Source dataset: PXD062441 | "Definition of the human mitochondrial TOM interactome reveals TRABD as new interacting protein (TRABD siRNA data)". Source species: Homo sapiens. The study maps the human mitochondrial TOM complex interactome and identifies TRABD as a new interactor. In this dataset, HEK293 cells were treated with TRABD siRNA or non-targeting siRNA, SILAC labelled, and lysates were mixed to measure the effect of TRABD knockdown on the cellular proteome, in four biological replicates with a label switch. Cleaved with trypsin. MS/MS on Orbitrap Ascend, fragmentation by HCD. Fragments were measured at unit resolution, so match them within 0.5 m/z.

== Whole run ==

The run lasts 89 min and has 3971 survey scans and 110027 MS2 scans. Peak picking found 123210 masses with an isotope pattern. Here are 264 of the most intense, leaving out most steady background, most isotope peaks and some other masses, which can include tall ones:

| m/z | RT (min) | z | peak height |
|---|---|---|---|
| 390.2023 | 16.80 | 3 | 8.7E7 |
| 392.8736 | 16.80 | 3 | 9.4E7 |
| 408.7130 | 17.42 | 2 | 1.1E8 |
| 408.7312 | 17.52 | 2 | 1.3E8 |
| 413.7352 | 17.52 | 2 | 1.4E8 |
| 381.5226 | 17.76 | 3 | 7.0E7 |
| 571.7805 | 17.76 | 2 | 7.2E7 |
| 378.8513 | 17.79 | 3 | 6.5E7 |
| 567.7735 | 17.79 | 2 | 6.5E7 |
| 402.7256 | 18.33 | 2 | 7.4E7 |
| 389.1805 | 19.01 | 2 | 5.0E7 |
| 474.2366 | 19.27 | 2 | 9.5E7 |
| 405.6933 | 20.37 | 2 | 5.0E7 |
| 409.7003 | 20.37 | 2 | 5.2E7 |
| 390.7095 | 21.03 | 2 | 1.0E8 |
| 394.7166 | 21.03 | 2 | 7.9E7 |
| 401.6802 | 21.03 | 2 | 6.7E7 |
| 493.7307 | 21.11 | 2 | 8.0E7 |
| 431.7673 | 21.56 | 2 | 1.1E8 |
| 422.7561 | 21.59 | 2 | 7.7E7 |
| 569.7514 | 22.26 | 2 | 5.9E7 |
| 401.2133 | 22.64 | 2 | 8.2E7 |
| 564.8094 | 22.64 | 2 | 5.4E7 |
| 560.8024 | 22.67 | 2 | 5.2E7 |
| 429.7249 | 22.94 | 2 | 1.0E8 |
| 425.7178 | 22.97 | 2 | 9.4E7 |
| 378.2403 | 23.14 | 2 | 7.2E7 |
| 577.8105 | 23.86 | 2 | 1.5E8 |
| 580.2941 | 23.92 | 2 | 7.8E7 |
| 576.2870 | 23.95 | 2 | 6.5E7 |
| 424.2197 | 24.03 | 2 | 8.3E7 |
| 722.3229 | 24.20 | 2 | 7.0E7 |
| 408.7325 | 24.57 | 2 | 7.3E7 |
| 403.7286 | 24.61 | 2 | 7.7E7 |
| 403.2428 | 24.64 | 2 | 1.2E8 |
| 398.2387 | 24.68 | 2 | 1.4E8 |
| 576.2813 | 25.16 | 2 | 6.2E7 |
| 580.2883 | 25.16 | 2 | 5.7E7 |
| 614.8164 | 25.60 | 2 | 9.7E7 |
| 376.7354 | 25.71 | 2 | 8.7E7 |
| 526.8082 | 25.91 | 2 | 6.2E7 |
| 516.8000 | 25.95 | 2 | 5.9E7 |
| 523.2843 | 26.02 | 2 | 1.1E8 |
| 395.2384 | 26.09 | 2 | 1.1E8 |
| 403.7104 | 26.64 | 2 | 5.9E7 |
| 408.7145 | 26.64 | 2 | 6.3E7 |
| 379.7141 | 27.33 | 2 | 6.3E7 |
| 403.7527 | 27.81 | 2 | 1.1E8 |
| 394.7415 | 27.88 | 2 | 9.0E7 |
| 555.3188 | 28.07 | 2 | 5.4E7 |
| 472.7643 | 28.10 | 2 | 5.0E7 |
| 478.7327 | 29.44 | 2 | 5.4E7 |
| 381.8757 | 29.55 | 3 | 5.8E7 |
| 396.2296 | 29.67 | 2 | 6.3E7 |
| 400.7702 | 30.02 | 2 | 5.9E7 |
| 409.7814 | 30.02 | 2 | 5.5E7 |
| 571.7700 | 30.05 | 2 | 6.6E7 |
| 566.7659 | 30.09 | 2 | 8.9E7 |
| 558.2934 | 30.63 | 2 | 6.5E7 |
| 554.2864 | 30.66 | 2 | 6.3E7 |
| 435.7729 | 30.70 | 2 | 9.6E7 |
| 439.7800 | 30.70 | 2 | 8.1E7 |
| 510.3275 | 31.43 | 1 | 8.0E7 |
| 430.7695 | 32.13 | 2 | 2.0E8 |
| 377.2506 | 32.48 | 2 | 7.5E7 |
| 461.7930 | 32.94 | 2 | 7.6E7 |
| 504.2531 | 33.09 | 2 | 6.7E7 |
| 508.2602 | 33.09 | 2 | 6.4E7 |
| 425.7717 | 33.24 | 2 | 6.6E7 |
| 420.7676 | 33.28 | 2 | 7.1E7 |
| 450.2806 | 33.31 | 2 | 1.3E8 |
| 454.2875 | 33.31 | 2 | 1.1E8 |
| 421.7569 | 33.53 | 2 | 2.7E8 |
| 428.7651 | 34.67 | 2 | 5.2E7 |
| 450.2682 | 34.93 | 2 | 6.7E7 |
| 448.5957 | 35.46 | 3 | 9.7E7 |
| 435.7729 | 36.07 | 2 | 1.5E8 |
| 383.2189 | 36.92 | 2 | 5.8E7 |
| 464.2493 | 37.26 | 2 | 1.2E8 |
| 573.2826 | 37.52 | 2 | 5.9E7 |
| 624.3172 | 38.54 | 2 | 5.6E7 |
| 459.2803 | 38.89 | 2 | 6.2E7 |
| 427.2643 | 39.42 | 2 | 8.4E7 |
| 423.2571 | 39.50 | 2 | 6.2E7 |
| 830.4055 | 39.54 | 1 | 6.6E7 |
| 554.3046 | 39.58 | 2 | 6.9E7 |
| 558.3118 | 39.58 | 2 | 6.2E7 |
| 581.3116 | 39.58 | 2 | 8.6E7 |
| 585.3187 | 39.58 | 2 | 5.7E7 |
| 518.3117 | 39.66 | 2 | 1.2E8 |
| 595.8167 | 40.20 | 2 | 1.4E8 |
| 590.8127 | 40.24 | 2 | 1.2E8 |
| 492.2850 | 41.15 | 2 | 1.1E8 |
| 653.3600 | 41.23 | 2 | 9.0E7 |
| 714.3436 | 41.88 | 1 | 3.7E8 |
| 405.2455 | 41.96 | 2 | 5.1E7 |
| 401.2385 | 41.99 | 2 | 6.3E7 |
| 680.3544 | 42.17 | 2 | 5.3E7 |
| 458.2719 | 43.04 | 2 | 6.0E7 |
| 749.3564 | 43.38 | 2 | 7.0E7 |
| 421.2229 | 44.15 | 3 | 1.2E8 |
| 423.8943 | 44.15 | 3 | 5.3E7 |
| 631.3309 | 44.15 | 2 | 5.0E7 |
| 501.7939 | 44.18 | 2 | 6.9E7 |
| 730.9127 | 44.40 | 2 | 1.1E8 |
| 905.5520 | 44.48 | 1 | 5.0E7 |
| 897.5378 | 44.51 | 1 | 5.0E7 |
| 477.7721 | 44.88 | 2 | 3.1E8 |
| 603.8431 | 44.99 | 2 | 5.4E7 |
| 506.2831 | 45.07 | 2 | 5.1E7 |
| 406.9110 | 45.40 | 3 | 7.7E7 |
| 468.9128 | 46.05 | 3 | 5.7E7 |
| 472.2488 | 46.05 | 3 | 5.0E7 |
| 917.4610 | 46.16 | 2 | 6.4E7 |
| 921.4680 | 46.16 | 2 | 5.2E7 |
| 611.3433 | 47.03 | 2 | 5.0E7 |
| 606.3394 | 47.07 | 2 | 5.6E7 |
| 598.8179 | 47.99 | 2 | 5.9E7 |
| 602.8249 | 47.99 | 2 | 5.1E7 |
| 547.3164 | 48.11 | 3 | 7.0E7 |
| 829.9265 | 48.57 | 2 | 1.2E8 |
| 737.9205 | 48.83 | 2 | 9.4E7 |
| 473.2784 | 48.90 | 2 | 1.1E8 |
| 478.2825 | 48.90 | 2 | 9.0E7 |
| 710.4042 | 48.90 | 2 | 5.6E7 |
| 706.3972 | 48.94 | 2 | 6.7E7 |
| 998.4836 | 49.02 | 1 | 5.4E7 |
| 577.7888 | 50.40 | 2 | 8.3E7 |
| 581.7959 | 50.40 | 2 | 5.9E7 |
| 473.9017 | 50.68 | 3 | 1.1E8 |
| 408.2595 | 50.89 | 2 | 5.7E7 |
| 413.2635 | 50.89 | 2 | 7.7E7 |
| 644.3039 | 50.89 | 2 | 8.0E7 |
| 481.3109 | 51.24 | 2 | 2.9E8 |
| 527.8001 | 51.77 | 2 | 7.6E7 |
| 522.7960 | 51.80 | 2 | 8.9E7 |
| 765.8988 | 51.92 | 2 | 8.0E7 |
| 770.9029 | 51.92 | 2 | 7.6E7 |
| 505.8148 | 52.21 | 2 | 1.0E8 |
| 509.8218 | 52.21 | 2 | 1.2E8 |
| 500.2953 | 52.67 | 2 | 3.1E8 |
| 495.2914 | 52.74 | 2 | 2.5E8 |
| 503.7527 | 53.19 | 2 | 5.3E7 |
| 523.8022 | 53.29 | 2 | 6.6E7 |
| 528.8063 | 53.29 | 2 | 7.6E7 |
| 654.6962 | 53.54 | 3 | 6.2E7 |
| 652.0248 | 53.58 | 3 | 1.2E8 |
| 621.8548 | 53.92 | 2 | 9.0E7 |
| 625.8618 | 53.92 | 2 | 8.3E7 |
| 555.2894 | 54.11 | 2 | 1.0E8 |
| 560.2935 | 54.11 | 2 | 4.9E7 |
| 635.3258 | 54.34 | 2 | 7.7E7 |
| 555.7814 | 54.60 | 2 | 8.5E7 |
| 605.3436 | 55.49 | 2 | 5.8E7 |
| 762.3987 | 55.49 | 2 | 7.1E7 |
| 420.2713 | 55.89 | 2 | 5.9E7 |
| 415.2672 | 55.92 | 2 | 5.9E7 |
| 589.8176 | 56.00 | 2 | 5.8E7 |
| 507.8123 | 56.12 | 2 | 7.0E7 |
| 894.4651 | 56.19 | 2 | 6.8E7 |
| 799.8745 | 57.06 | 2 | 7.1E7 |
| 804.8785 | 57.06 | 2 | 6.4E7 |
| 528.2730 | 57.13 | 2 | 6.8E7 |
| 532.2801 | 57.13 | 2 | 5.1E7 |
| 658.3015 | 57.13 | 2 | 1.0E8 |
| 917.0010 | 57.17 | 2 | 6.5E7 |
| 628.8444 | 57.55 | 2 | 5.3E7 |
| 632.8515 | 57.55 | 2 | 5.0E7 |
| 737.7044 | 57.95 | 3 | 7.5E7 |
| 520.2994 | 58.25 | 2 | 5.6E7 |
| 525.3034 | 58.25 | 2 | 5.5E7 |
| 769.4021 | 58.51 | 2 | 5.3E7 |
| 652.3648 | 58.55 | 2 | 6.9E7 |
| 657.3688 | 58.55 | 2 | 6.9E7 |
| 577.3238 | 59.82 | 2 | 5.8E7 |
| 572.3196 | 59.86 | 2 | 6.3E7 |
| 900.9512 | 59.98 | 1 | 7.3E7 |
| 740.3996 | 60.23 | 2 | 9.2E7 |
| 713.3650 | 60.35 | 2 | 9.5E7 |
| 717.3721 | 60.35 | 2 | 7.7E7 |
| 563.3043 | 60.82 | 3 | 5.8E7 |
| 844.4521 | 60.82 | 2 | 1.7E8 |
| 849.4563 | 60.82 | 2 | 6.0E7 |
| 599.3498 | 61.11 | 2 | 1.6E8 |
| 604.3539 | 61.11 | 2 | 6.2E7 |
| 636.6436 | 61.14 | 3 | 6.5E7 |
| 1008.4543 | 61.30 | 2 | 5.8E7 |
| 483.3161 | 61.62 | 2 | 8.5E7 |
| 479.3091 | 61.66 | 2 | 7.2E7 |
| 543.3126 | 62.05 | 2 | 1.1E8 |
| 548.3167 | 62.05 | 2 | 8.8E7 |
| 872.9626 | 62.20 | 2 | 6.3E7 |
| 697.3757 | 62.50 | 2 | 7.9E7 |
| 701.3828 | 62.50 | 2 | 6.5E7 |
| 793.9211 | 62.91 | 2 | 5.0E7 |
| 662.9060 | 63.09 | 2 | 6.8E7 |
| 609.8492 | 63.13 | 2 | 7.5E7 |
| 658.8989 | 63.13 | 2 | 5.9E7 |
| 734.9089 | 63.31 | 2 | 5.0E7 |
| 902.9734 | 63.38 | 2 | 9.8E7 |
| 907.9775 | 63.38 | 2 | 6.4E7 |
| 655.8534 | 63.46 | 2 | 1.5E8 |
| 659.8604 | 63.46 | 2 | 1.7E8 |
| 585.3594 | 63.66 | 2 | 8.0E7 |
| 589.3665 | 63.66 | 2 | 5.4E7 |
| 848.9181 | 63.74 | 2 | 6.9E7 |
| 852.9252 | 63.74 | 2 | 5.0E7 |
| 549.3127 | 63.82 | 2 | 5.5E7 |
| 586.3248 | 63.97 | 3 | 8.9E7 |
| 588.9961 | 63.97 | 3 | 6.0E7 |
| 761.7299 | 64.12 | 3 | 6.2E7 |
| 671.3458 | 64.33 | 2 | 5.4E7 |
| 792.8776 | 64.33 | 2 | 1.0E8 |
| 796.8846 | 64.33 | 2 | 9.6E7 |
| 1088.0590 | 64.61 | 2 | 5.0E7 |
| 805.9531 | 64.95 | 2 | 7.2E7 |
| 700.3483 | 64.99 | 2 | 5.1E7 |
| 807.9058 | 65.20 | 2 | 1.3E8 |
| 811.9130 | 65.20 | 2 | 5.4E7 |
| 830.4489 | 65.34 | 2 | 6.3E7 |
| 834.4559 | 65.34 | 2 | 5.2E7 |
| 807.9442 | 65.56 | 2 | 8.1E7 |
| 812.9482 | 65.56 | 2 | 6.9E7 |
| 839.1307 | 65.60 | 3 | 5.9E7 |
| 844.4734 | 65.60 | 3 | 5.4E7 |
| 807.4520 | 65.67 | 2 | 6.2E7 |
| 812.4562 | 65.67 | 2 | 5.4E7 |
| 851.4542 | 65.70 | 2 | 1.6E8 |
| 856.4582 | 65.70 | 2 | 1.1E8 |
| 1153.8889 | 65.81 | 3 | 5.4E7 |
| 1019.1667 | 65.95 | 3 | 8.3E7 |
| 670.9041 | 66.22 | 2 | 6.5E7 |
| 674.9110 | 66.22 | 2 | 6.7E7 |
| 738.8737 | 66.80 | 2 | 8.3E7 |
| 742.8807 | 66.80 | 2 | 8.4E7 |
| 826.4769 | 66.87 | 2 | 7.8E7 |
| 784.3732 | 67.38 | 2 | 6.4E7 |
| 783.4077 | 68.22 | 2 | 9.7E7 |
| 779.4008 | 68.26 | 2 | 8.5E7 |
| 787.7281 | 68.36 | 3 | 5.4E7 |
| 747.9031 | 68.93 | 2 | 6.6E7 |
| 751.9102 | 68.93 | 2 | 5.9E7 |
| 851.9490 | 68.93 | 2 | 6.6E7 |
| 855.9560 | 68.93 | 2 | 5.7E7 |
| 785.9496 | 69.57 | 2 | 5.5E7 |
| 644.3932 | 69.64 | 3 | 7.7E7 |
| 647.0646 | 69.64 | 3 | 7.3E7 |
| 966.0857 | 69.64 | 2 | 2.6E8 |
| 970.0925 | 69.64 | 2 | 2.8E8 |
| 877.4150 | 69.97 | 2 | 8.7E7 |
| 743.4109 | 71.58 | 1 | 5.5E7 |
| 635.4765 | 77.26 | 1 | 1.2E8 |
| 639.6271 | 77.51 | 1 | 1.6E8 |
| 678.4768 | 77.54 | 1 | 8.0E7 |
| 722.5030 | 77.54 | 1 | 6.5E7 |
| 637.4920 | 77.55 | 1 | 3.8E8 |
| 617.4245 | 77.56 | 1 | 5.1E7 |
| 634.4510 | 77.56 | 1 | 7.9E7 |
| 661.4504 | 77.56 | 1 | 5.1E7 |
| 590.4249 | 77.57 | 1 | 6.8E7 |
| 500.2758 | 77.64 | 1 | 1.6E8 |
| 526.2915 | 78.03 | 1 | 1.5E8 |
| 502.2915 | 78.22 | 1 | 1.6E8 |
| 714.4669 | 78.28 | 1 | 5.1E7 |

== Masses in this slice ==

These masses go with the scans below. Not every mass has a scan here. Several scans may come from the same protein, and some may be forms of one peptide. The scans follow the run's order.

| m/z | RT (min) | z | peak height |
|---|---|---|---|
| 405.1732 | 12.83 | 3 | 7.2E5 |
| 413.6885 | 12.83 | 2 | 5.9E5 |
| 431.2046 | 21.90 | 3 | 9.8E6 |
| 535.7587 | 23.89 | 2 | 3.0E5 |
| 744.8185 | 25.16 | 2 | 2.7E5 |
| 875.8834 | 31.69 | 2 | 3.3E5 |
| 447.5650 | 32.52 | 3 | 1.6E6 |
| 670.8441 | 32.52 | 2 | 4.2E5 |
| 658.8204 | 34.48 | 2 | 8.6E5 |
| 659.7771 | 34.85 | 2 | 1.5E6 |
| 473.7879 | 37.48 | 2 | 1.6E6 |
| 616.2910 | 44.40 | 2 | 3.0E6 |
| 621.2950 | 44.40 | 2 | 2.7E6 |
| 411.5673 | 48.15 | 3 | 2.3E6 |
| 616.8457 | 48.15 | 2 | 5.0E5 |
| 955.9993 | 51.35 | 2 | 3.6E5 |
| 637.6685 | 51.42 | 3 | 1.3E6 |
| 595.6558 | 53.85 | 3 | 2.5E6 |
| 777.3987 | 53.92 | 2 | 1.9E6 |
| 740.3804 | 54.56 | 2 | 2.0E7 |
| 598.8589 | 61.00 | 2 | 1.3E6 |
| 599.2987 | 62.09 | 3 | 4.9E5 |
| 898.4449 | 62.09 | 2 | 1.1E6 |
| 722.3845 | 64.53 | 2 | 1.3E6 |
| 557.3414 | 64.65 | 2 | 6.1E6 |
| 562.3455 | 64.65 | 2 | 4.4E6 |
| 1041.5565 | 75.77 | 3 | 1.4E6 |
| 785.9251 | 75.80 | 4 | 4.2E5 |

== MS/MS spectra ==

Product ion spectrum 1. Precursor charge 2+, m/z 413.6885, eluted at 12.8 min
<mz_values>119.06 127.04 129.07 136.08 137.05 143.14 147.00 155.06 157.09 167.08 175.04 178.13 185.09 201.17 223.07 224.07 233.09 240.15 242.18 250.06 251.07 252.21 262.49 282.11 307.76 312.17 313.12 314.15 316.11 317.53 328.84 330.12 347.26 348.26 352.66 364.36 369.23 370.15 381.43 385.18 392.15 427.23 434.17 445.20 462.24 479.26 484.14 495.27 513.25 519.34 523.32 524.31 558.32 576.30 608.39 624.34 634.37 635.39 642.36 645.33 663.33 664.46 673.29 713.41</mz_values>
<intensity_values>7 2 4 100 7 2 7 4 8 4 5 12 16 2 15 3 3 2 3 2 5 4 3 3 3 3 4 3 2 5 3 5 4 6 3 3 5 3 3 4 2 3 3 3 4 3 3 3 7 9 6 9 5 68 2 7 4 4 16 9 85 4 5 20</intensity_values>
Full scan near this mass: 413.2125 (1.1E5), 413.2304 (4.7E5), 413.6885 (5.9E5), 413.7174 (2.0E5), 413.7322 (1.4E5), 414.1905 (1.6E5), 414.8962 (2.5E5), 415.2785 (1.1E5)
Ranked matches:
  YSGGNYR[+10.0083] (almost certain, 99%)
Marked peaks:
185.09 y1 +R[+10.0083]
348.26 y2 +Y
519.34 y4 +GN
576.30 y5 +G
663.33 y6 +S
251.07 b2 +YS
479.26 b5 +GGN
642.36 b6 +Y
645.33 y6-H2O
233.09 b2-H2O
624.34 b6-H2O
223.07 a2
664.46 y6 iso1

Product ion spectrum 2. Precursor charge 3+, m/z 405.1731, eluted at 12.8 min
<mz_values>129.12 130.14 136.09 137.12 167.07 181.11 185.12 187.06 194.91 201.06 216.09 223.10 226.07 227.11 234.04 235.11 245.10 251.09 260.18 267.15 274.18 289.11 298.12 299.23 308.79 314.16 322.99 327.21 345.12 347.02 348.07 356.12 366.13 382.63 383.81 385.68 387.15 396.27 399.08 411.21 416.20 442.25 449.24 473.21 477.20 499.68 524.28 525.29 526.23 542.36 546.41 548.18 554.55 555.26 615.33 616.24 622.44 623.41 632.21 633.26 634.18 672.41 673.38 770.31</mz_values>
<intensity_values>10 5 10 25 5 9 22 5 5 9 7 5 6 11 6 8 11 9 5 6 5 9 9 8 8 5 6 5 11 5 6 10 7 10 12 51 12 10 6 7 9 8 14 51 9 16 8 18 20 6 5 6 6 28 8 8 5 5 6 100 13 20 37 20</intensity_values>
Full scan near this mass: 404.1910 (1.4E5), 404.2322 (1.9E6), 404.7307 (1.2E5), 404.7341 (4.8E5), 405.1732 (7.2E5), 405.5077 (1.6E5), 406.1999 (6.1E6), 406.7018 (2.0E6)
Ranked matches:
  SQDLHC[+57.0215]GAC[+57.0215]R[+10.0083] (almost certain, 99%)
Marked peaks:
185.12 y1 +R[+10.0083]
345.12 y2 +C[+57.0215]
416.20 y3 +A
473.21 y4 +G
633.26 y5 +C[+57.0215]
770.31 y6 +H
385.68 y6^2
442.25 y7^2 +L
499.68 y8^2 +D
216.09 b2 +SQ
167.07 y1-H2O
616.24 y5-NH3
314.16 b3-NH3
634.18 y5 iso1

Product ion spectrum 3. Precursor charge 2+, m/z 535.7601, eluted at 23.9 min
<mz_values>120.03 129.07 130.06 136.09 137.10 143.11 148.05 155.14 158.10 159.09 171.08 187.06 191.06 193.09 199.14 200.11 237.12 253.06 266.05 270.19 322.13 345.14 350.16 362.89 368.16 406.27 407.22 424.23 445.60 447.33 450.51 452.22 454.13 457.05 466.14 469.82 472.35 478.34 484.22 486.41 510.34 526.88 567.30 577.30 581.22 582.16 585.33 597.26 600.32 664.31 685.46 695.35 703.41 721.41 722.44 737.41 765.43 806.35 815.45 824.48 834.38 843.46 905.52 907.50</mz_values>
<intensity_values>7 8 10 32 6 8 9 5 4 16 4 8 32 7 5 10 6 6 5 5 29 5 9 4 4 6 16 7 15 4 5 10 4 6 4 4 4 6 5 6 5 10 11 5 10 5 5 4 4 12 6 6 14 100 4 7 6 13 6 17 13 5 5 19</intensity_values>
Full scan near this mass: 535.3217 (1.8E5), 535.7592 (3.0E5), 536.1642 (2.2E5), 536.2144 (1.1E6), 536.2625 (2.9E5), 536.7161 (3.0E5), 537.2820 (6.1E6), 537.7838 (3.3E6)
Ranked matches:
  YWGSGLHDK[+8.0142] (almost certain, 99%)
Marked peaks:
155.14 y1 +K[+8.0142]
270.19 y2 +D
577.30 y5 +GLH
721.41 y7 +GS
907.50 y8 +W
350.16 b2 +YW
253.06 y2-NH3
703.41 y7-H2O
322.13 a2
407.22 b3 or y3
664.31 b6 or y6
526.88 p-H2O^2
159.09 imm(W)
722.44 y7 iso1

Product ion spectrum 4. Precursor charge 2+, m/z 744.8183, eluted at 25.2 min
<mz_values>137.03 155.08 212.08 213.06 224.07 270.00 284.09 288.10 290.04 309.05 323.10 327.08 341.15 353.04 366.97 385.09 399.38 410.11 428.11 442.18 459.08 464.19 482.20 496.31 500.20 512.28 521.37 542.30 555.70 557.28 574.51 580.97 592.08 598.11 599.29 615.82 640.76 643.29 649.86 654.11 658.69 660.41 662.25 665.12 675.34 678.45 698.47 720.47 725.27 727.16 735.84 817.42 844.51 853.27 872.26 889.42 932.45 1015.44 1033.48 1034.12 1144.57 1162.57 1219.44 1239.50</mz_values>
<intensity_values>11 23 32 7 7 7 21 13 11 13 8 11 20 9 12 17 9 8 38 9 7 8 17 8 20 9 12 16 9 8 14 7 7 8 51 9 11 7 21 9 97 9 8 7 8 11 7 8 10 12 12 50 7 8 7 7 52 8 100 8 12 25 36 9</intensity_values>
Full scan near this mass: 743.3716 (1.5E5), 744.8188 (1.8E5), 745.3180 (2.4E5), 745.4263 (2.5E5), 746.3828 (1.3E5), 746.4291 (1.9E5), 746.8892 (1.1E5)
Ranked matches:
  DGPGETDAFGNSEGK[+8.0142] (almost certain, 99%)
Marked peaks:
212.08 y2 +GK[+8.0142]
341.15 y3 +E
428.11 y4 +S
542.30 y5 +N
599.29 y6 +G
817.42 y8 +AF
932.45 y9 +D
1033.48 y10 +T
1162.57 y11 +E
1219.44 y12 +G
658.69 y13^2 +P
270.00 b3 +DGP
327.08 b4 +G
557.28 b6 +ET
137.03 y1-H2O
323.10 y3-H2O
1015.44 y10-H2O
1144.57 y11-H2O
678.45 y14-H2O^2
309.05 b4-H2O
725.27 b8-H2O
872.26 b9-H2O
155.08 b2-H2O or y1
735.84 p-H2O^2

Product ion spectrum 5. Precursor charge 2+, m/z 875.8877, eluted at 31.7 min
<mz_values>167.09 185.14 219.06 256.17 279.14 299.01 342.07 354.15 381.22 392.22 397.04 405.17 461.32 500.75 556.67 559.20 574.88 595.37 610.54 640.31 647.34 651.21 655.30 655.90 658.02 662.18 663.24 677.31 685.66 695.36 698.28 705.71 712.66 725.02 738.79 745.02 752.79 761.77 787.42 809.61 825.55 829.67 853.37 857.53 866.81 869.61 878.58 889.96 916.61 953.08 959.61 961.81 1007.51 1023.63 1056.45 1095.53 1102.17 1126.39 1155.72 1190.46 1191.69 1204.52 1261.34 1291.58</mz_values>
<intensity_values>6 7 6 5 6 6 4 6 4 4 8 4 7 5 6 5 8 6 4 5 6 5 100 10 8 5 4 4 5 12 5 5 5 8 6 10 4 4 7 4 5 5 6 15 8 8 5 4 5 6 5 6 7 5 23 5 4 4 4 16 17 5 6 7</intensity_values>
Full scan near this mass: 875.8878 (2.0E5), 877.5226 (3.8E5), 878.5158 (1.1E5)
Ranked matches:
  YYDSR[+10.0083]PGGYGYGYGR[+10.0083] (almost certain, 99%)
Marked peaks:
185.14 y1 +R[+10.0083]
405.17 y3 +YG
1056.45 y10
655.30 y12^2 +SR[+10.0083]
695.36 b5
1126.39 b10
167.09 y1-H2O
1291.58 y12-H2O
677.31 b5-H2O
299.01 a2

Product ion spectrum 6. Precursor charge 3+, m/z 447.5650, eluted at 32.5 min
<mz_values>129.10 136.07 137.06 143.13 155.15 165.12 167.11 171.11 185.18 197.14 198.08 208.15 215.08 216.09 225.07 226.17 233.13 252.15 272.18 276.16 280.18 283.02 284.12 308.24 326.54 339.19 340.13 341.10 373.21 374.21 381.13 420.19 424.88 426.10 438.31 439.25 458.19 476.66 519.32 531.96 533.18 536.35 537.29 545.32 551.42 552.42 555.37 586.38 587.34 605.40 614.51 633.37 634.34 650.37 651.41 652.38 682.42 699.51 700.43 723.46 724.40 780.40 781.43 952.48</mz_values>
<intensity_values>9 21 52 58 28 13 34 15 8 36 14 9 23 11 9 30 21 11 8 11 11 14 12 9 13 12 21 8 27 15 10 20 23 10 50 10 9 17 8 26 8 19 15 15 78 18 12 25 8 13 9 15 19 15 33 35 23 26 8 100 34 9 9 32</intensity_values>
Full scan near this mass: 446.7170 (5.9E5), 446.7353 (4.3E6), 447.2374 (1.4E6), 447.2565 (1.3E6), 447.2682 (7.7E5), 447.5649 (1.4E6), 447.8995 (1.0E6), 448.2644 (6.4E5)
Ranked matches:
  IFQGNVHNFEK[+8.0142] (highly likely, 90%)
Marked peaks:
155.15 y1 +K[+8.0142]
545.32 y4 +NFE
682.42 y5 +H
952.48 y8 +GNV
476.66 y8^2
614.51 y10^2 +FQ
137.06 y1-H2O
233.13 a2

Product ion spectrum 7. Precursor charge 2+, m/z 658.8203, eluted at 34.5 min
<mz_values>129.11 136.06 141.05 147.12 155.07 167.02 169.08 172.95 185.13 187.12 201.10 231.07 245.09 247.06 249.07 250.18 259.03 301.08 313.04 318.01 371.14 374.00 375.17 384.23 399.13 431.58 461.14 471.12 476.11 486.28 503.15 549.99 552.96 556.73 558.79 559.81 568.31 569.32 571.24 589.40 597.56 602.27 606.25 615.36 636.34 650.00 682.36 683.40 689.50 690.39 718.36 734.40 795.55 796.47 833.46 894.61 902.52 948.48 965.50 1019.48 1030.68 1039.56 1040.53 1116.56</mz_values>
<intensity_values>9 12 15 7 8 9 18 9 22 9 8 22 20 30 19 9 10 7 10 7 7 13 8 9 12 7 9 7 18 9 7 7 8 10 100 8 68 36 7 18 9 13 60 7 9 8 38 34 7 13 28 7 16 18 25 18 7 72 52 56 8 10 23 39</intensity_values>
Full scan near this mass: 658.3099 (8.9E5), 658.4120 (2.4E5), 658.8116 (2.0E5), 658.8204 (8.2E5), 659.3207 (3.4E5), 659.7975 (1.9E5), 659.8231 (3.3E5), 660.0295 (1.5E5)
Ranked matches:
  LSPADDELYQR[+10.0083] (almost certain, 99%)
Marked peaks:
185.13 y1 +R[+10.0083]
589.40 y4 +LYQ
718.36 y5 +E
833.46 y6 +D
948.48 y7 +D
1019.48 y8 +A
1116.56 y9 +P
558.79 y9^2
602.27 y10^2 +S
201.10 b2 +LS
549.99 y9-H2O^2
650.00 p-H2O^2
136.06 imm(Y)

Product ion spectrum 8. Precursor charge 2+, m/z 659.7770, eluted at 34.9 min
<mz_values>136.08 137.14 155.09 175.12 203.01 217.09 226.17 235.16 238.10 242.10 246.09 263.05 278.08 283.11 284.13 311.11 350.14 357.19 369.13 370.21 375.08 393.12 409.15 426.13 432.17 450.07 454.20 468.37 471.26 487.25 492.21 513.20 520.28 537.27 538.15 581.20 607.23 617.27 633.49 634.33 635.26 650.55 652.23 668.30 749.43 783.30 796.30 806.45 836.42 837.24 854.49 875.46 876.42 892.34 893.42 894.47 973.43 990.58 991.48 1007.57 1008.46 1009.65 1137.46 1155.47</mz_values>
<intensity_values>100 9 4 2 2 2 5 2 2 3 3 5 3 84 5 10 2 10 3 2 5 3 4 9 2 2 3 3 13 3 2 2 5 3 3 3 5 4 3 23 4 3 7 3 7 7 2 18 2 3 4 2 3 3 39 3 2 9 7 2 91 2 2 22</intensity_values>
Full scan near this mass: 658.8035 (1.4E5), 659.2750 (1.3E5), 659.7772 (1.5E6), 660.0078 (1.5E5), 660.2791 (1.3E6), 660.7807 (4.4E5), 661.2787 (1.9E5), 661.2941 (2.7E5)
Ranked matches:
  YFDSGDYNMAK[+8.0142] (almost certain, 99%)
Marked peaks:
155.09 y1 +K[+8.0142]
226.17 y2 +A
357.19 y3 +M
471.26 y4 +N
634.33 y5 +Y
749.43 y6 +D
806.45 y7 +G
893.42 y8 +S
1008.46 y9 +D
1155.47 y10 +F
311.11 b2 +YF
426.13 b3 +D
513.20 b4 +S
454.20 y4-NH3
617.27 y5-NH3
875.46 y8-H2O
876.42 y8-NH3
1137.46 y10-H2O
283.11 a2
635.26 y5 iso1
894.47 y8 iso1
1009.65 y9 iso1

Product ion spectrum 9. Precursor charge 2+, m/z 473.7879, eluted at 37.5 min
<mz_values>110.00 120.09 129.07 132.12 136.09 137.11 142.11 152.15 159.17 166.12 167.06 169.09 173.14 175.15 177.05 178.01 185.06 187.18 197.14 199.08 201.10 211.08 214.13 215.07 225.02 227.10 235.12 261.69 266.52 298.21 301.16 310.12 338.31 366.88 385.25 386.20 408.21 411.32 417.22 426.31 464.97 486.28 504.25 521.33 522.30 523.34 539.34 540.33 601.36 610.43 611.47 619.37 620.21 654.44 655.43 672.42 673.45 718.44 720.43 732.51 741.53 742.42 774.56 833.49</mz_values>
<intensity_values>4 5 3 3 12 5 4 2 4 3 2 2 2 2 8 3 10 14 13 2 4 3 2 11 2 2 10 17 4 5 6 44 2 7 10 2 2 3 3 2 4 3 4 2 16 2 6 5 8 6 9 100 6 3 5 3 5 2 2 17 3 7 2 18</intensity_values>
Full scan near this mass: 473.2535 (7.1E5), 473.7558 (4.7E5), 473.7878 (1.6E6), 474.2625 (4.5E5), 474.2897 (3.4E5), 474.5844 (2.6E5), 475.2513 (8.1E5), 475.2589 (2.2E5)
Ranked matches:
  LTLPHSIR[+10.0083] (almost certain, 99%)
Marked peaks:
185.06 y1 +R[+10.0083]
298.21 y2 +I
385.25 y3 +S
522.30 y4 +H
261.69 y4^2
619.37 y5 +P
732.51 y6 +L
833.49 y7 +T
417.22 y7^2
215.07 b2 +LT
504.25 y4-H2O
601.36 y5-H2O
197.14 b2-H2O
187.18 a2
310.12 y5^2 or b3-H2O
110.00 imm(H)
386.20 y3 iso1
523.34 y4 iso1
620.21 y5 iso1

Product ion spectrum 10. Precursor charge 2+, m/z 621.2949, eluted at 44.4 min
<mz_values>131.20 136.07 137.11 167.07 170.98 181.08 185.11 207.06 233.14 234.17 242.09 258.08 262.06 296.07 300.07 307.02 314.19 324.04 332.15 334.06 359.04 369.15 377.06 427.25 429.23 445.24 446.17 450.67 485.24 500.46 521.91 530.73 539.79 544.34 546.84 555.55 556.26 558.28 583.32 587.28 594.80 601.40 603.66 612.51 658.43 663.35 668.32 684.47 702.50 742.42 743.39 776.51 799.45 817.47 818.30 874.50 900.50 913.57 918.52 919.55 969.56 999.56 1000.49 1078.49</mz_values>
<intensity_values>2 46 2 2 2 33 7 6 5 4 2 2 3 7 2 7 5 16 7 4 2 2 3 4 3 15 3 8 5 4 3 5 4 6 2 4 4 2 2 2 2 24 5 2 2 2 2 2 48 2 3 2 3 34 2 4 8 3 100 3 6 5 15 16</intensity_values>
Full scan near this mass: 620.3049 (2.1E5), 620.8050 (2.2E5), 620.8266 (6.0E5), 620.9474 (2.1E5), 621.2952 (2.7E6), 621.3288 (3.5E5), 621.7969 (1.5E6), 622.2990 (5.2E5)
Ranked matches:
  YC[+57.0215]TDTGVLFR[+10.0083] (almost certain, 99%)
Marked peaks:
185.11 y1 +R[+10.0083]
332.15 y2 +F
445.24 y3 +L
544.34 y4 +V
601.40 y5 +G
702.50 y6 +T
817.47 y7 +D
918.52 y8 +T
1078.49 y9 +C[+57.0215]
539.79 y9^2
324.04 b2 +YC[+57.0215]
167.07 y1-H2O
314.19 y2-H2O
427.25 y3-H2O
799.45 y7-H2O
900.50 y8-H2O
450.67 y8-H2O^2
296.07 a2
446.17 y3 iso1
818.30 y7 iso1
919.55 y8 iso1

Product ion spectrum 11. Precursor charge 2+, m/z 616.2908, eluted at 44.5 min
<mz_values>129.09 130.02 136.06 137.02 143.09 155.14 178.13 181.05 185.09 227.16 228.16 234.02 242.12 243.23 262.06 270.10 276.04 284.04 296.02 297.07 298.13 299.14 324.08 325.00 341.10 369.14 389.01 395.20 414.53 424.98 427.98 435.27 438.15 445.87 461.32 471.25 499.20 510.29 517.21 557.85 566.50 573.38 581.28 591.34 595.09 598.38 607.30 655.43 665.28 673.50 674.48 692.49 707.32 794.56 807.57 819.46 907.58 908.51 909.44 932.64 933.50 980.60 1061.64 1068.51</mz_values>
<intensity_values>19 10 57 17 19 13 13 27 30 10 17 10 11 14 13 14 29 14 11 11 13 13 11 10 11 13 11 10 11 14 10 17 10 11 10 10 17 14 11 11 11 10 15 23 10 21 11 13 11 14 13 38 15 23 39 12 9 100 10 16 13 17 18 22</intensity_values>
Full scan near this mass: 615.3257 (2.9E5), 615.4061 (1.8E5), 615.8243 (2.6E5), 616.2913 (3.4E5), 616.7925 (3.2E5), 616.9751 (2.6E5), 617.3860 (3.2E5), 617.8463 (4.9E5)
Relative to scan 10, the neutral mass is about 10.01 Da lighter. Shared peaks include scan 10's b2. Moved by the same mass: scan 10's y3 to 435.27, y5 to 591.34, y6 to 692.49, y7 to 807.57, y8 to 908.51.
Ranked matches:
  YC[+57.0215]TDTGVLFR (almost certain, 99%)
Marked peaks:
435.27 y3 +LFR
591.34 y5 +GV
692.49 y6 +T
807.57 y7 +D
908.51 y8 +T
1068.51 y9 +C[+57.0215]
324.08 b2 +YC[+57.0215]
296.02 a2
607.30 p-H2O^2
909.44 y8 iso1

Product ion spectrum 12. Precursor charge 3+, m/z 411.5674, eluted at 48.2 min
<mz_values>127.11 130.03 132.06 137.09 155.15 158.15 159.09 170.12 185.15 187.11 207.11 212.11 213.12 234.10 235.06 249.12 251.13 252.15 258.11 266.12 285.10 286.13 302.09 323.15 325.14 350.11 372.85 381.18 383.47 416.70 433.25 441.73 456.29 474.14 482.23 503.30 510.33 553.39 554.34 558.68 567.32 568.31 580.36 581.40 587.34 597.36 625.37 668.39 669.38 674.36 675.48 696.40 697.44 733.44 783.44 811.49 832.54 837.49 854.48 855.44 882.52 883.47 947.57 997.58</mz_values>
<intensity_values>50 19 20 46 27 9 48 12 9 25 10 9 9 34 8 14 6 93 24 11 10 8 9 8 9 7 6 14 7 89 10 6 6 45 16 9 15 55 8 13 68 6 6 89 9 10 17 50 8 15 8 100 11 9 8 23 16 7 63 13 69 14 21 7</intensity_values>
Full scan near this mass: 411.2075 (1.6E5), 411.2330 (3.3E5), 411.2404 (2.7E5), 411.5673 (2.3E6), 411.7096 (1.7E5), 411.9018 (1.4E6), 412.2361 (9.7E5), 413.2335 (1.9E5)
Ranked matches:
  VWDVR[+10.0083]PFAPK[+8.0142] (almost certain, 99%)
Marked peaks:
155.15 y1 +K[+8.0142]
252.15 y2 +P
323.15 y3 +A
733.44 y6 +R[+10.0083]PF
832.54 y7 +V
416.70 y7^2
947.57 y8 +D
474.14 y8^2
137.09 y1-H2O
234.10 y2-H2O
258.11 a2
482.23 b4-H2O or b8-H2O^2
567.32 y5 or y9^2
159.09 imm(W)

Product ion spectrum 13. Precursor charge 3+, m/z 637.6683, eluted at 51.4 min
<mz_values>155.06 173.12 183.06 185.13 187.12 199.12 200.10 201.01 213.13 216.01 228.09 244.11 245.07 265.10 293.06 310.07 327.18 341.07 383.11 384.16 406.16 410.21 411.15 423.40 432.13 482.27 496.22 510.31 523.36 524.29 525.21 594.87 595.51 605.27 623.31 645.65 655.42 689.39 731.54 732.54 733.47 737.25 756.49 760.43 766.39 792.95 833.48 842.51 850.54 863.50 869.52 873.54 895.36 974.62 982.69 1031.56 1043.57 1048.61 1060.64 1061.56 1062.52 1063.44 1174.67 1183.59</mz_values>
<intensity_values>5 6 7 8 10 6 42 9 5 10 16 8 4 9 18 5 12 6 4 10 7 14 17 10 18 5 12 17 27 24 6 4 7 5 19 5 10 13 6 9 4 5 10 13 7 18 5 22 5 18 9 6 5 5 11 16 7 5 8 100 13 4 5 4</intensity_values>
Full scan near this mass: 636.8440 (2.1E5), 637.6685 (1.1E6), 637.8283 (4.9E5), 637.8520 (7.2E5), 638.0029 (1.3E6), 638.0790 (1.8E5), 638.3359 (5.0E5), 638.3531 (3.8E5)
Ranked matches:
  NLVTGDHIPTPQDLPQR[+10.0083] (almost certain, 99%)
Marked peaks:
185.13 y1 +R[+10.0083]
410.21 y3 +PQ
523.36 y4 +L
766.39 y6 +QD
384.16 y6^2
863.50 y7 +P
1061.56 y9 +PT
1174.67 y10 +I
792.95 y14^2
842.51 y15^2 +V
228.09 b2 +NL
327.18 b3 +V
737.25 b7
850.54 b8 +I
1048.61 b10 +PT
1043.57 y9-H2O
411.15 b4-NH3
200.10 a2
432.13 y7^2 or y11-H2O^3
1062.52 y9 iso1

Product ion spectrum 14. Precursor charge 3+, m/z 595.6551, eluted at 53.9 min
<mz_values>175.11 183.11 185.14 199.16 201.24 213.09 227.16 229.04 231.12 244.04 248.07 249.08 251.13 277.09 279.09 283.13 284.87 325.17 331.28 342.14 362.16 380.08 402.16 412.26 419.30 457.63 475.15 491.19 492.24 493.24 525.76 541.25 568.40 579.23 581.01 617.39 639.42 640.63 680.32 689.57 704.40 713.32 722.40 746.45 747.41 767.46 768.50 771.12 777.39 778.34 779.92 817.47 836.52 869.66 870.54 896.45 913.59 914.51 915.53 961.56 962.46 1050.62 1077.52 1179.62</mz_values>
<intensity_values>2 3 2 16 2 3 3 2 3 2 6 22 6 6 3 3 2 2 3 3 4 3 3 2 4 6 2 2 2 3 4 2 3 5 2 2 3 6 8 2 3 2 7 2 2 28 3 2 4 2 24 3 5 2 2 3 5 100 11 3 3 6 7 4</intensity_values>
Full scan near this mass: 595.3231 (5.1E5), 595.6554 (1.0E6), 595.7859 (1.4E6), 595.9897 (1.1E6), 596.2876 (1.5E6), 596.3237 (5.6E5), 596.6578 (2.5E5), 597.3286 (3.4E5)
Ranked matches:
  LLDYTEK[+8.0142]PLYENLR[+10.0083] (almost certain, 99%)
Marked peaks:
185.14 y1 +R[+10.0083]
412.26 y3 +NL
541.25 y4 +E
704.40 y5 +Y
817.47 y6 +L
914.51 y7 +P
1050.62 y8 +K[+8.0142]
525.76 y8^2
1179.62 y9 +E
722.40 y11^2 +YT
779.92 y12^2 +D
836.52 y13^2 +L
227.16 b2 +LL
342.14 b3 +D
199.16 a2
915.53 y7 iso1

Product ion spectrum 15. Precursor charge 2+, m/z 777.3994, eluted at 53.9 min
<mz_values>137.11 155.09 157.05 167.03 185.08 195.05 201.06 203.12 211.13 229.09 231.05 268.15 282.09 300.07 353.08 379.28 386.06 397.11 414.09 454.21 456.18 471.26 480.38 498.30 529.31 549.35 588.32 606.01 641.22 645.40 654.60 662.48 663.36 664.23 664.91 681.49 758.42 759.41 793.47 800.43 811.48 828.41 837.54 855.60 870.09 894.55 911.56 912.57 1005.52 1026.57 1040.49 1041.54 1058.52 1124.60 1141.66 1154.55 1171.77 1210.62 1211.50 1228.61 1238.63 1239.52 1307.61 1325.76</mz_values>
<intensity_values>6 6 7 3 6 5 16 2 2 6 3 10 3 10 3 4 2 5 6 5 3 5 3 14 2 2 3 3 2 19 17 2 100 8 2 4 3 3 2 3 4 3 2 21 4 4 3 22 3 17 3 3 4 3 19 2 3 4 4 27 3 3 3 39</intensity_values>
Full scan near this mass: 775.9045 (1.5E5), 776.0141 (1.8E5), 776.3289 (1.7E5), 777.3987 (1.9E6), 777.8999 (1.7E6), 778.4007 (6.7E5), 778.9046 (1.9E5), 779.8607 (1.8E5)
Ranked matches:
  VEPSDNGPLFTELK[+8.0142] (almost certain, 99%)
Marked peaks:
155.09 y1 +K[+8.0142]
268.15 y2 +L
397.11 y3 +E
498.30 y4 +T
645.40 y5 +F
758.42 y6 +L
855.60 y7 +P
912.57 y8 +G
1026.57 y9 +N
1141.66 y10 +D
1228.61 y11 +S
1325.76 y12 +P
663.36 y12^2
229.09 b2 +VE
137.11 y1-H2O
379.28 y3-H2O
480.38 y4-H2O
837.54 y7-H2O
894.55 y8-H2O
1124.60 y10-NH3
1210.62 y11-H2O
1307.61 y12-H2O
654.60 y12-H2O^2
211.13 b2-H2O
201.06 a2

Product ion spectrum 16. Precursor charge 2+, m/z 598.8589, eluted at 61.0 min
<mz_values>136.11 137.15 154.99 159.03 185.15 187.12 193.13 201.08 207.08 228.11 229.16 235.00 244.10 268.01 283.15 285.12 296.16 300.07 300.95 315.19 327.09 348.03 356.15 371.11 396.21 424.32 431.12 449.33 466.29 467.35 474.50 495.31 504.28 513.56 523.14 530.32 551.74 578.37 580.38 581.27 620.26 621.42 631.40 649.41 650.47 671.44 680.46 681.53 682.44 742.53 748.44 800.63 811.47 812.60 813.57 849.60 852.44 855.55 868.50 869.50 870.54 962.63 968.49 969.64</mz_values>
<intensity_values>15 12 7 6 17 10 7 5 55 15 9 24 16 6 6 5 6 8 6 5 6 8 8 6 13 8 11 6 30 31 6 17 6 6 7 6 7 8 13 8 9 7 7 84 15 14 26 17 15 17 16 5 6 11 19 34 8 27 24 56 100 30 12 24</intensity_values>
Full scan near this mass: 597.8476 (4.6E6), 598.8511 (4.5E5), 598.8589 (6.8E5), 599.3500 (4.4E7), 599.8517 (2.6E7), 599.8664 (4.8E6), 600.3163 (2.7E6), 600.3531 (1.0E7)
Ranked matches:
  SFLTVPQGLVK[+8.0142] (almost certain, 99%)
Marked peaks:
154.99 y1 +K[+8.0142]
424.32 y4 +GLV
649.41 y6 +PQ
748.44 y7 +V
849.60 y8 +T
962.63 y9 +L
235.00 b2 +SF
449.33 b4 +LT
631.40 y6-H2O
530.32 b5-H2O
207.08 a2
650.47 y6 iso1

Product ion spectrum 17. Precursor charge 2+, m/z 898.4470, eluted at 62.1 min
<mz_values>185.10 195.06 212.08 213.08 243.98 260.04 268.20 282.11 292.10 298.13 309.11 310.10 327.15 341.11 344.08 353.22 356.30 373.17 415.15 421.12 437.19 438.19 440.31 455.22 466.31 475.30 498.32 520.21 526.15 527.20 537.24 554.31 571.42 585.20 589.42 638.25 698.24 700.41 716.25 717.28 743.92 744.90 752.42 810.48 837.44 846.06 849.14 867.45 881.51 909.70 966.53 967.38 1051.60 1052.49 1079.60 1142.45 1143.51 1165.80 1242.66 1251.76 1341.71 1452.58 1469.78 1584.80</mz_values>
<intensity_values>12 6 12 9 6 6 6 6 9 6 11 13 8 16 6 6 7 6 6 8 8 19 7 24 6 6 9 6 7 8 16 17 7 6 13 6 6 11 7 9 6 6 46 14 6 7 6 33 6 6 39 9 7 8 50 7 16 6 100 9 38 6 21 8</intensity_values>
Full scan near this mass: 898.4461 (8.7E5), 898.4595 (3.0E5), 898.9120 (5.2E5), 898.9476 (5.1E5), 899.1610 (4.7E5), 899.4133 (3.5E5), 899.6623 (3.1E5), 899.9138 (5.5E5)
Ranked matches:
  NPDQVYLVDYGLAYR[+10.0083] (almost certain, 99%)
Marked peaks:
185.10 y1 +R[+10.0083]
589.42 y5
752.42 y6 +Y
867.45 y7 +D
966.53 y8 +V
1079.60 y9 +L
1242.66 y10 +Y
1341.71 y11 +V
1469.78 y12 +Q
1584.80 y13 +D
212.08 b2 +NP
327.15 b3 +D
455.22 b4 +Q
554.31 b5 +V
717.28 b6 +Y
571.42 y5-H2O
195.06 b2-NH3
309.11 b3-H2O
310.10 b3-NH3
437.19 b4-H2O
438.19 b4-NH3
537.24 b5-NH3
700.41 b6-NH3
967.38 y8 iso1

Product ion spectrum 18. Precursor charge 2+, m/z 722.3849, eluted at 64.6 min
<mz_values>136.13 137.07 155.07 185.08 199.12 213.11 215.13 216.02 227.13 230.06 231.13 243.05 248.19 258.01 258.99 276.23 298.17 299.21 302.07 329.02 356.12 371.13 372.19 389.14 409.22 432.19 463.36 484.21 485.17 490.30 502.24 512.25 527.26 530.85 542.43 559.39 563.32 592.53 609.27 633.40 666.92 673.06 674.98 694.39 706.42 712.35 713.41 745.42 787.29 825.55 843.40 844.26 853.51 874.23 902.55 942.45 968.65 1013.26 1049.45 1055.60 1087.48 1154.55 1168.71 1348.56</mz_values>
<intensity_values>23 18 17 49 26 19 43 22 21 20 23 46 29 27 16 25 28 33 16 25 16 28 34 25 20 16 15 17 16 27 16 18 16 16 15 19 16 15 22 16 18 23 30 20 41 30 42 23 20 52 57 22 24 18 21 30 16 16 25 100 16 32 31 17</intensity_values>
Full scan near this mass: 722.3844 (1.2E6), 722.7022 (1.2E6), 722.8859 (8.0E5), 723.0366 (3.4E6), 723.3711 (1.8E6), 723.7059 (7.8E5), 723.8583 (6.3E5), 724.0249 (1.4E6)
Ranked matches:
  QFILVMNALDNR[+10.0083] (almost certain, 99%)
Marked peaks:
185.08 y1 +R[+10.0083]
299.21 y2 +N
527.26 y4 +LD
712.35 y6 +NA
843.40 y7 +M
942.45 y8 +V
1055.60 y9 +L
1168.71 y10 +I
276.23 b2 +QF
389.14 b3 +I
502.24 b4 +L
694.39 y6-H2O
371.13 b3-H2O
372.19 b3-NH3
484.21 b4-H2O
248.19 a2
713.41 p-H2O^2
844.26 y7 iso1

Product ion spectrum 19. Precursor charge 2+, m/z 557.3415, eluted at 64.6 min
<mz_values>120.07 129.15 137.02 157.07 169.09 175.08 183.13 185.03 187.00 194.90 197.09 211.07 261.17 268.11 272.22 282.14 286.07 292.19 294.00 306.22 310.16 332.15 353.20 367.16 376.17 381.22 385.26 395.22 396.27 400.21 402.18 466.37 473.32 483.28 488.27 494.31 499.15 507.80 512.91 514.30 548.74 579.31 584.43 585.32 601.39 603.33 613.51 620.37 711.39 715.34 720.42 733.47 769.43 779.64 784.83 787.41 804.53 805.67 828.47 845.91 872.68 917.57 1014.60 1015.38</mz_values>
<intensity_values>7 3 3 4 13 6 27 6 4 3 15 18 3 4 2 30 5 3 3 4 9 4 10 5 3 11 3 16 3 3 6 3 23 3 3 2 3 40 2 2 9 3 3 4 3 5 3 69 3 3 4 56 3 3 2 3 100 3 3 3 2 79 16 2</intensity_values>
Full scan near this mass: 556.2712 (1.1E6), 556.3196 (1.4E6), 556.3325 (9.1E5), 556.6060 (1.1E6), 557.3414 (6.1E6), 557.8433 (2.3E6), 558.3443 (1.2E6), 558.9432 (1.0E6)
Ranked matches:
  VPLALFALNR (almost certain, 99%)
Marked peaks:
175.08 y1 +R
402.18 y3 +LN
473.32 y4 +A
620.37 y5 +F
733.47 y6 +L
367.16 y6^2
804.53 y7 +A
917.57 y8 +L
1014.60 y9 +P
507.80 y9^2
197.09 b2 +VP
310.16 b3 +L
381.22 b4 +A
494.31 b5 +L
157.07 y1-H2O
272.22 y2-NH3
385.26 y3-NH3
603.33 y5-NH3
787.41 y7-NH3
292.19 b3-H2O
169.09 a2
282.14 a3
353.20 a4
466.37 a5
120.07 imm(F)
805.67 y7 iso1

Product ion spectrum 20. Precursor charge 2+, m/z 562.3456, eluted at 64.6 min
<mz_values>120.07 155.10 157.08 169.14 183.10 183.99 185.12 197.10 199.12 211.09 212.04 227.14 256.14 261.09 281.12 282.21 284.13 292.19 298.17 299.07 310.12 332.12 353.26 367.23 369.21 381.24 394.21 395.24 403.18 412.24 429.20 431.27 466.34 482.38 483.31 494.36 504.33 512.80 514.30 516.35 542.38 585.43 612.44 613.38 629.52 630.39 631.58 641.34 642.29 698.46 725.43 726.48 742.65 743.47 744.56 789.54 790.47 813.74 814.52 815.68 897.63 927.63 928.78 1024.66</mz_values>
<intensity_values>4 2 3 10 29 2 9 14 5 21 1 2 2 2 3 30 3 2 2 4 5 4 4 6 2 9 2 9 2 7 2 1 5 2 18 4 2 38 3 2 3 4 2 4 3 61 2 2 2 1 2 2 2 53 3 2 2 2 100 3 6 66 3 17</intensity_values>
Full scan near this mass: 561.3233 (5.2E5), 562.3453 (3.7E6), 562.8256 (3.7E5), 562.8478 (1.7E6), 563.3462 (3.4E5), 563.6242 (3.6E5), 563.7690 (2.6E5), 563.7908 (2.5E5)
Relative to scan 19, this peptide measures about 10.01 Da heavier. Recurring here: that scan's b2, b3, b4 and b5. Moved by the same mass: that scan's y1 to 185.12, y3 to 412.24, y4 to 483.31, y5 to 630.39, y6 to 743.47.
Ranked matches:
  VPLALFALNR[+10.0083] (almost certain, 99%)
Marked peaks:
185.12 y1 +R[+10.0083]
299.07 y2 +N
412.24 y3 +L
483.31 y4 +A
630.39 y5 +F
743.47 y6 +L
814.52 y7 +A
927.63 y8 +L
1024.66 y9 +P
512.80 y9^2
197.10 b2 +VP
310.12 b3 +L
381.24 b4 +A
494.36 b5 +L
281.12 y2-H2O
395.24 y3-NH3
612.44 y5-H2O
169.14 a2
282.21 a3
353.26 a4
120.07 imm(F)
631.58 y5 iso1
744.56 y6 iso1
815.68 y7 iso1
928.78 y8 iso1

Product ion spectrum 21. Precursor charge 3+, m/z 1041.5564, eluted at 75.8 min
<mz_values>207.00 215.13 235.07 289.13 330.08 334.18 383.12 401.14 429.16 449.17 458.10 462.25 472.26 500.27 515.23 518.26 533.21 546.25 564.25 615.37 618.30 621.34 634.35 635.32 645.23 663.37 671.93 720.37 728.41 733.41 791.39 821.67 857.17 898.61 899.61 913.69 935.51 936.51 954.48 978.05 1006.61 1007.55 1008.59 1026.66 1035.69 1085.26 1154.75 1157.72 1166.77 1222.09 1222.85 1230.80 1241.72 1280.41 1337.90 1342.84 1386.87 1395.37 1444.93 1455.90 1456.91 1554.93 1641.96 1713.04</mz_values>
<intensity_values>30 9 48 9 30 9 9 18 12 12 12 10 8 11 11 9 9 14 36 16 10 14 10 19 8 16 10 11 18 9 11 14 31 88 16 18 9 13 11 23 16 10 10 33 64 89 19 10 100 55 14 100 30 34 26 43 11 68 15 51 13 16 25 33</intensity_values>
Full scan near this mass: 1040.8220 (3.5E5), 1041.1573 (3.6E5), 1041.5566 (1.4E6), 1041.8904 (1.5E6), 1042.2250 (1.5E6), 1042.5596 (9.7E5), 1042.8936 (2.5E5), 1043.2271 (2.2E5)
Ranked matches:
  YAVDDVQYVDEIASVLTSQKPSVLLTLR (almost certain, 99%)
Marked peaks:
615.37 y5
898.61 y8 +PSV
1026.66 y9 +K
1154.75 y10 +Q
1241.72 y11 +S
621.34 y11^2
1342.84 y12 +T
671.93 y12^2
1455.90 y13 +L
728.41 y13^2
1554.93 y14 +V
1641.96 y15 +S
821.67 y15^2
1713.04 y16 +A
857.17 y16^2
913.69 y17^2 +I
978.05 y18^2 +E
1085.26 y20^2 +VD
1166.77 y21^2 +Y
1230.80 y22^2 +Q
1280.41 y23^2 +V
1337.90 y24^2 +D
1395.37 y25^2 +D
1444.93 y26^2 +V
235.07 b2 +YA
334.18 b3 +V
449.17 b4 +D
564.25 b5 +D
663.37 b6 +V
791.39 b7 +Q
954.48 b8 +Y
1157.72 y21-H2O^2
546.25 b5-H2O
645.23 b6-H2O
936.51 b8-H2O
635.32 a6
899.61 y8 iso1
1456.91 y13 iso1

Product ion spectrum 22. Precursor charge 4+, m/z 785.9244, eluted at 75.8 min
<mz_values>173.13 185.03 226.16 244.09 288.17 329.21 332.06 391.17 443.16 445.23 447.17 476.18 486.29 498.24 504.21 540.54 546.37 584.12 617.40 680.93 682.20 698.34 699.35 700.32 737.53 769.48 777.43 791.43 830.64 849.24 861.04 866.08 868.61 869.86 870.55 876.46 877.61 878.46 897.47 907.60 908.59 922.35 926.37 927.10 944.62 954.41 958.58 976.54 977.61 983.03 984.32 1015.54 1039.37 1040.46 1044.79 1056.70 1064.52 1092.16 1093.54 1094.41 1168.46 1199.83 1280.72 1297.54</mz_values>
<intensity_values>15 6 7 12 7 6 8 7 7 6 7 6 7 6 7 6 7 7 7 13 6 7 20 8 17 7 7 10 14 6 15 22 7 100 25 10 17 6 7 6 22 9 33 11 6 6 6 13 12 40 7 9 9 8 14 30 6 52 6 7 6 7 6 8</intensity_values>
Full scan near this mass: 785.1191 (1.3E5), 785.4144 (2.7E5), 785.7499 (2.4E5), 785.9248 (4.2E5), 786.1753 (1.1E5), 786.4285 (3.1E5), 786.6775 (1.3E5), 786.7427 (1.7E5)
Against scan 21, the neutral mass is about 18.02 Da heavier. Shared peaks include that scan's b7 and b8. Shifted by that mass, divided by the ion's charge: scan 21's y12^2 to 680.93, y13^2 to 737.53, y15^2 to 830.64, y16^2 to 866.08, y20^2 to 1094.41.
Ranked matches:
  YAVDDVQYVDEIASVLTSQK[+8.0142]PSVLLTLR[+10.0083] (highly likely, 90%)
Marked peaks:
185.03 y1 +R[+10.0083]
908.59 y8
680.93 y12^2
737.53 y13^2 +L
830.64 y15^2 +SV
866.08 y16^2 +A
1094.41 y20^2
791.43 b7
954.41 b8 +Y
1168.46 b10 +VD
1297.54 b11 +E
546.37 b5-H2O
1044.79 y9 or y19^2

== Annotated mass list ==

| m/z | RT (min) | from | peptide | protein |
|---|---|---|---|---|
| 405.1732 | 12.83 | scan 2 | SQDLHC[+57.0215]GAC[+57.0215]R[+10.0083] | CNPY2 |
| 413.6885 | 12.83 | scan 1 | YSGGNYR[+10.0083] | RBM3 |
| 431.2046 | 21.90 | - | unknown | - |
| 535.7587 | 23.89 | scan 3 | YWGSGLHDK[+8.0142] | VRK1 |
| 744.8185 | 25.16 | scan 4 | DGPGETDAFGNSEGK[+8.0142] | GLS |
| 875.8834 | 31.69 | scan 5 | YYDSR[+10.0083]PGGYGYGYGR[+10.0083] | RBM3 |
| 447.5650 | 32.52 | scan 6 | IFQGNVHNFEK[+8.0142] | SNRNP40 |
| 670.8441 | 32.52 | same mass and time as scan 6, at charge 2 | IFQGNVHNFEK[+8.0142] | SNRNP40 |
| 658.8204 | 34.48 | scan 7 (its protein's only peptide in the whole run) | LSPADDELYQR[+10.0083] | NDUFAF3 (rests on one peptide) |
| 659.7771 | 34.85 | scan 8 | YFDSGDYNMAK[+8.0142] | ENSA (or a close relative) |
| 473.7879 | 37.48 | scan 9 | LTLPHSIR[+10.0083] | RSL1D1 |
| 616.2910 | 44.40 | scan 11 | YC[+57.0215]TDTGVLFR | PEPD |
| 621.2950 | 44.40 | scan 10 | YC[+57.0215]TDTGVLFR[+10.0083] | PEPD |
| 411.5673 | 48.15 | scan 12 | VWDVR[+10.0083]PFAPK[+8.0142] | SNRNP40 |
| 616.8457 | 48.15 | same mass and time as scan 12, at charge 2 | VWDVR[+10.0083]PFAPK[+8.0142] | SNRNP40 |
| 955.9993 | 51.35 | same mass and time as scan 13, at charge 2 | NLVTGDHIPTPQDLPQR[+10.0083] | ENSA |
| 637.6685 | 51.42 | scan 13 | NLVTGDHIPTPQDLPQR[+10.0083] | ENSA |
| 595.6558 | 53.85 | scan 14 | LLDYTEK[+8.0142]PLYENLR[+10.0083] | VRK1 |
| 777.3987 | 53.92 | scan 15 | VEPSDNGPLFTELK[+8.0142] | VRK1 |
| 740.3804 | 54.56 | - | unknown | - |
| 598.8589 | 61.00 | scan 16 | SFLTVPQGLVK[+8.0142] | GLMN |
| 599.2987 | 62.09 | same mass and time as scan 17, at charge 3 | NPDQVYLVDYGLAYR[+10.0083] | VRK1 |
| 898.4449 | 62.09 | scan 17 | NPDQVYLVDYGLAYR[+10.0083] | VRK1 |
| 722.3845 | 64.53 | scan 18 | QFILVMNALDNR[+10.0083] | UBA2 |
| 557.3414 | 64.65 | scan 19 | VPLALFALNR | PEPD |
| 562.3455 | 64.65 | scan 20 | VPLALFALNR[+10.0083] | PEPD |
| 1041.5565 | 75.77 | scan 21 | YAVDDVQYVDEIASVLTSQKPSVLLTLR | PEPD |
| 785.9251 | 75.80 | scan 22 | YAVDDVQYVDEIASVLTSQK[+8.0142]PSVLLTLR[+10.0083] | PEPD |

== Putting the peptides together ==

- Scans 1 and 5: 2 peptides of RNA-binding protein 3 (RBM3, P98179). These scans cover residues 117-131 and 146-152 of its 157 residues.
- Scans 3, 14, 15 and 17: 4 peptides of Serine/threonine-protein kinase VRK1 (VRK1, Q99986). These scans cover residues 72-85, 113-121, 189-203 and 308-321 of its 396 residues.
- Scans 6 and 12: 2 peptides of U5 small nuclear ribonucleoprotein 40 kDa protein (SNRNP40, Q96DI7). These scans cover residues 261-270 and 276-286 of its 357 residues.
- Scans 8 and 13: 2 peptides of Alpha-endosulfine (ENSA, O43768). These scans cover residues 64-74 and 90-106 of its 121 residues. 1 of the peptides could also come from a close relative.
- Scans 10, 11, 19, 20, 21 and 22: 3 peptides of Xaa-Pro dipeptidase (PEPD, P12955). These scans cover residues 18-27, 57-66 and 121-148 of its 493 residues.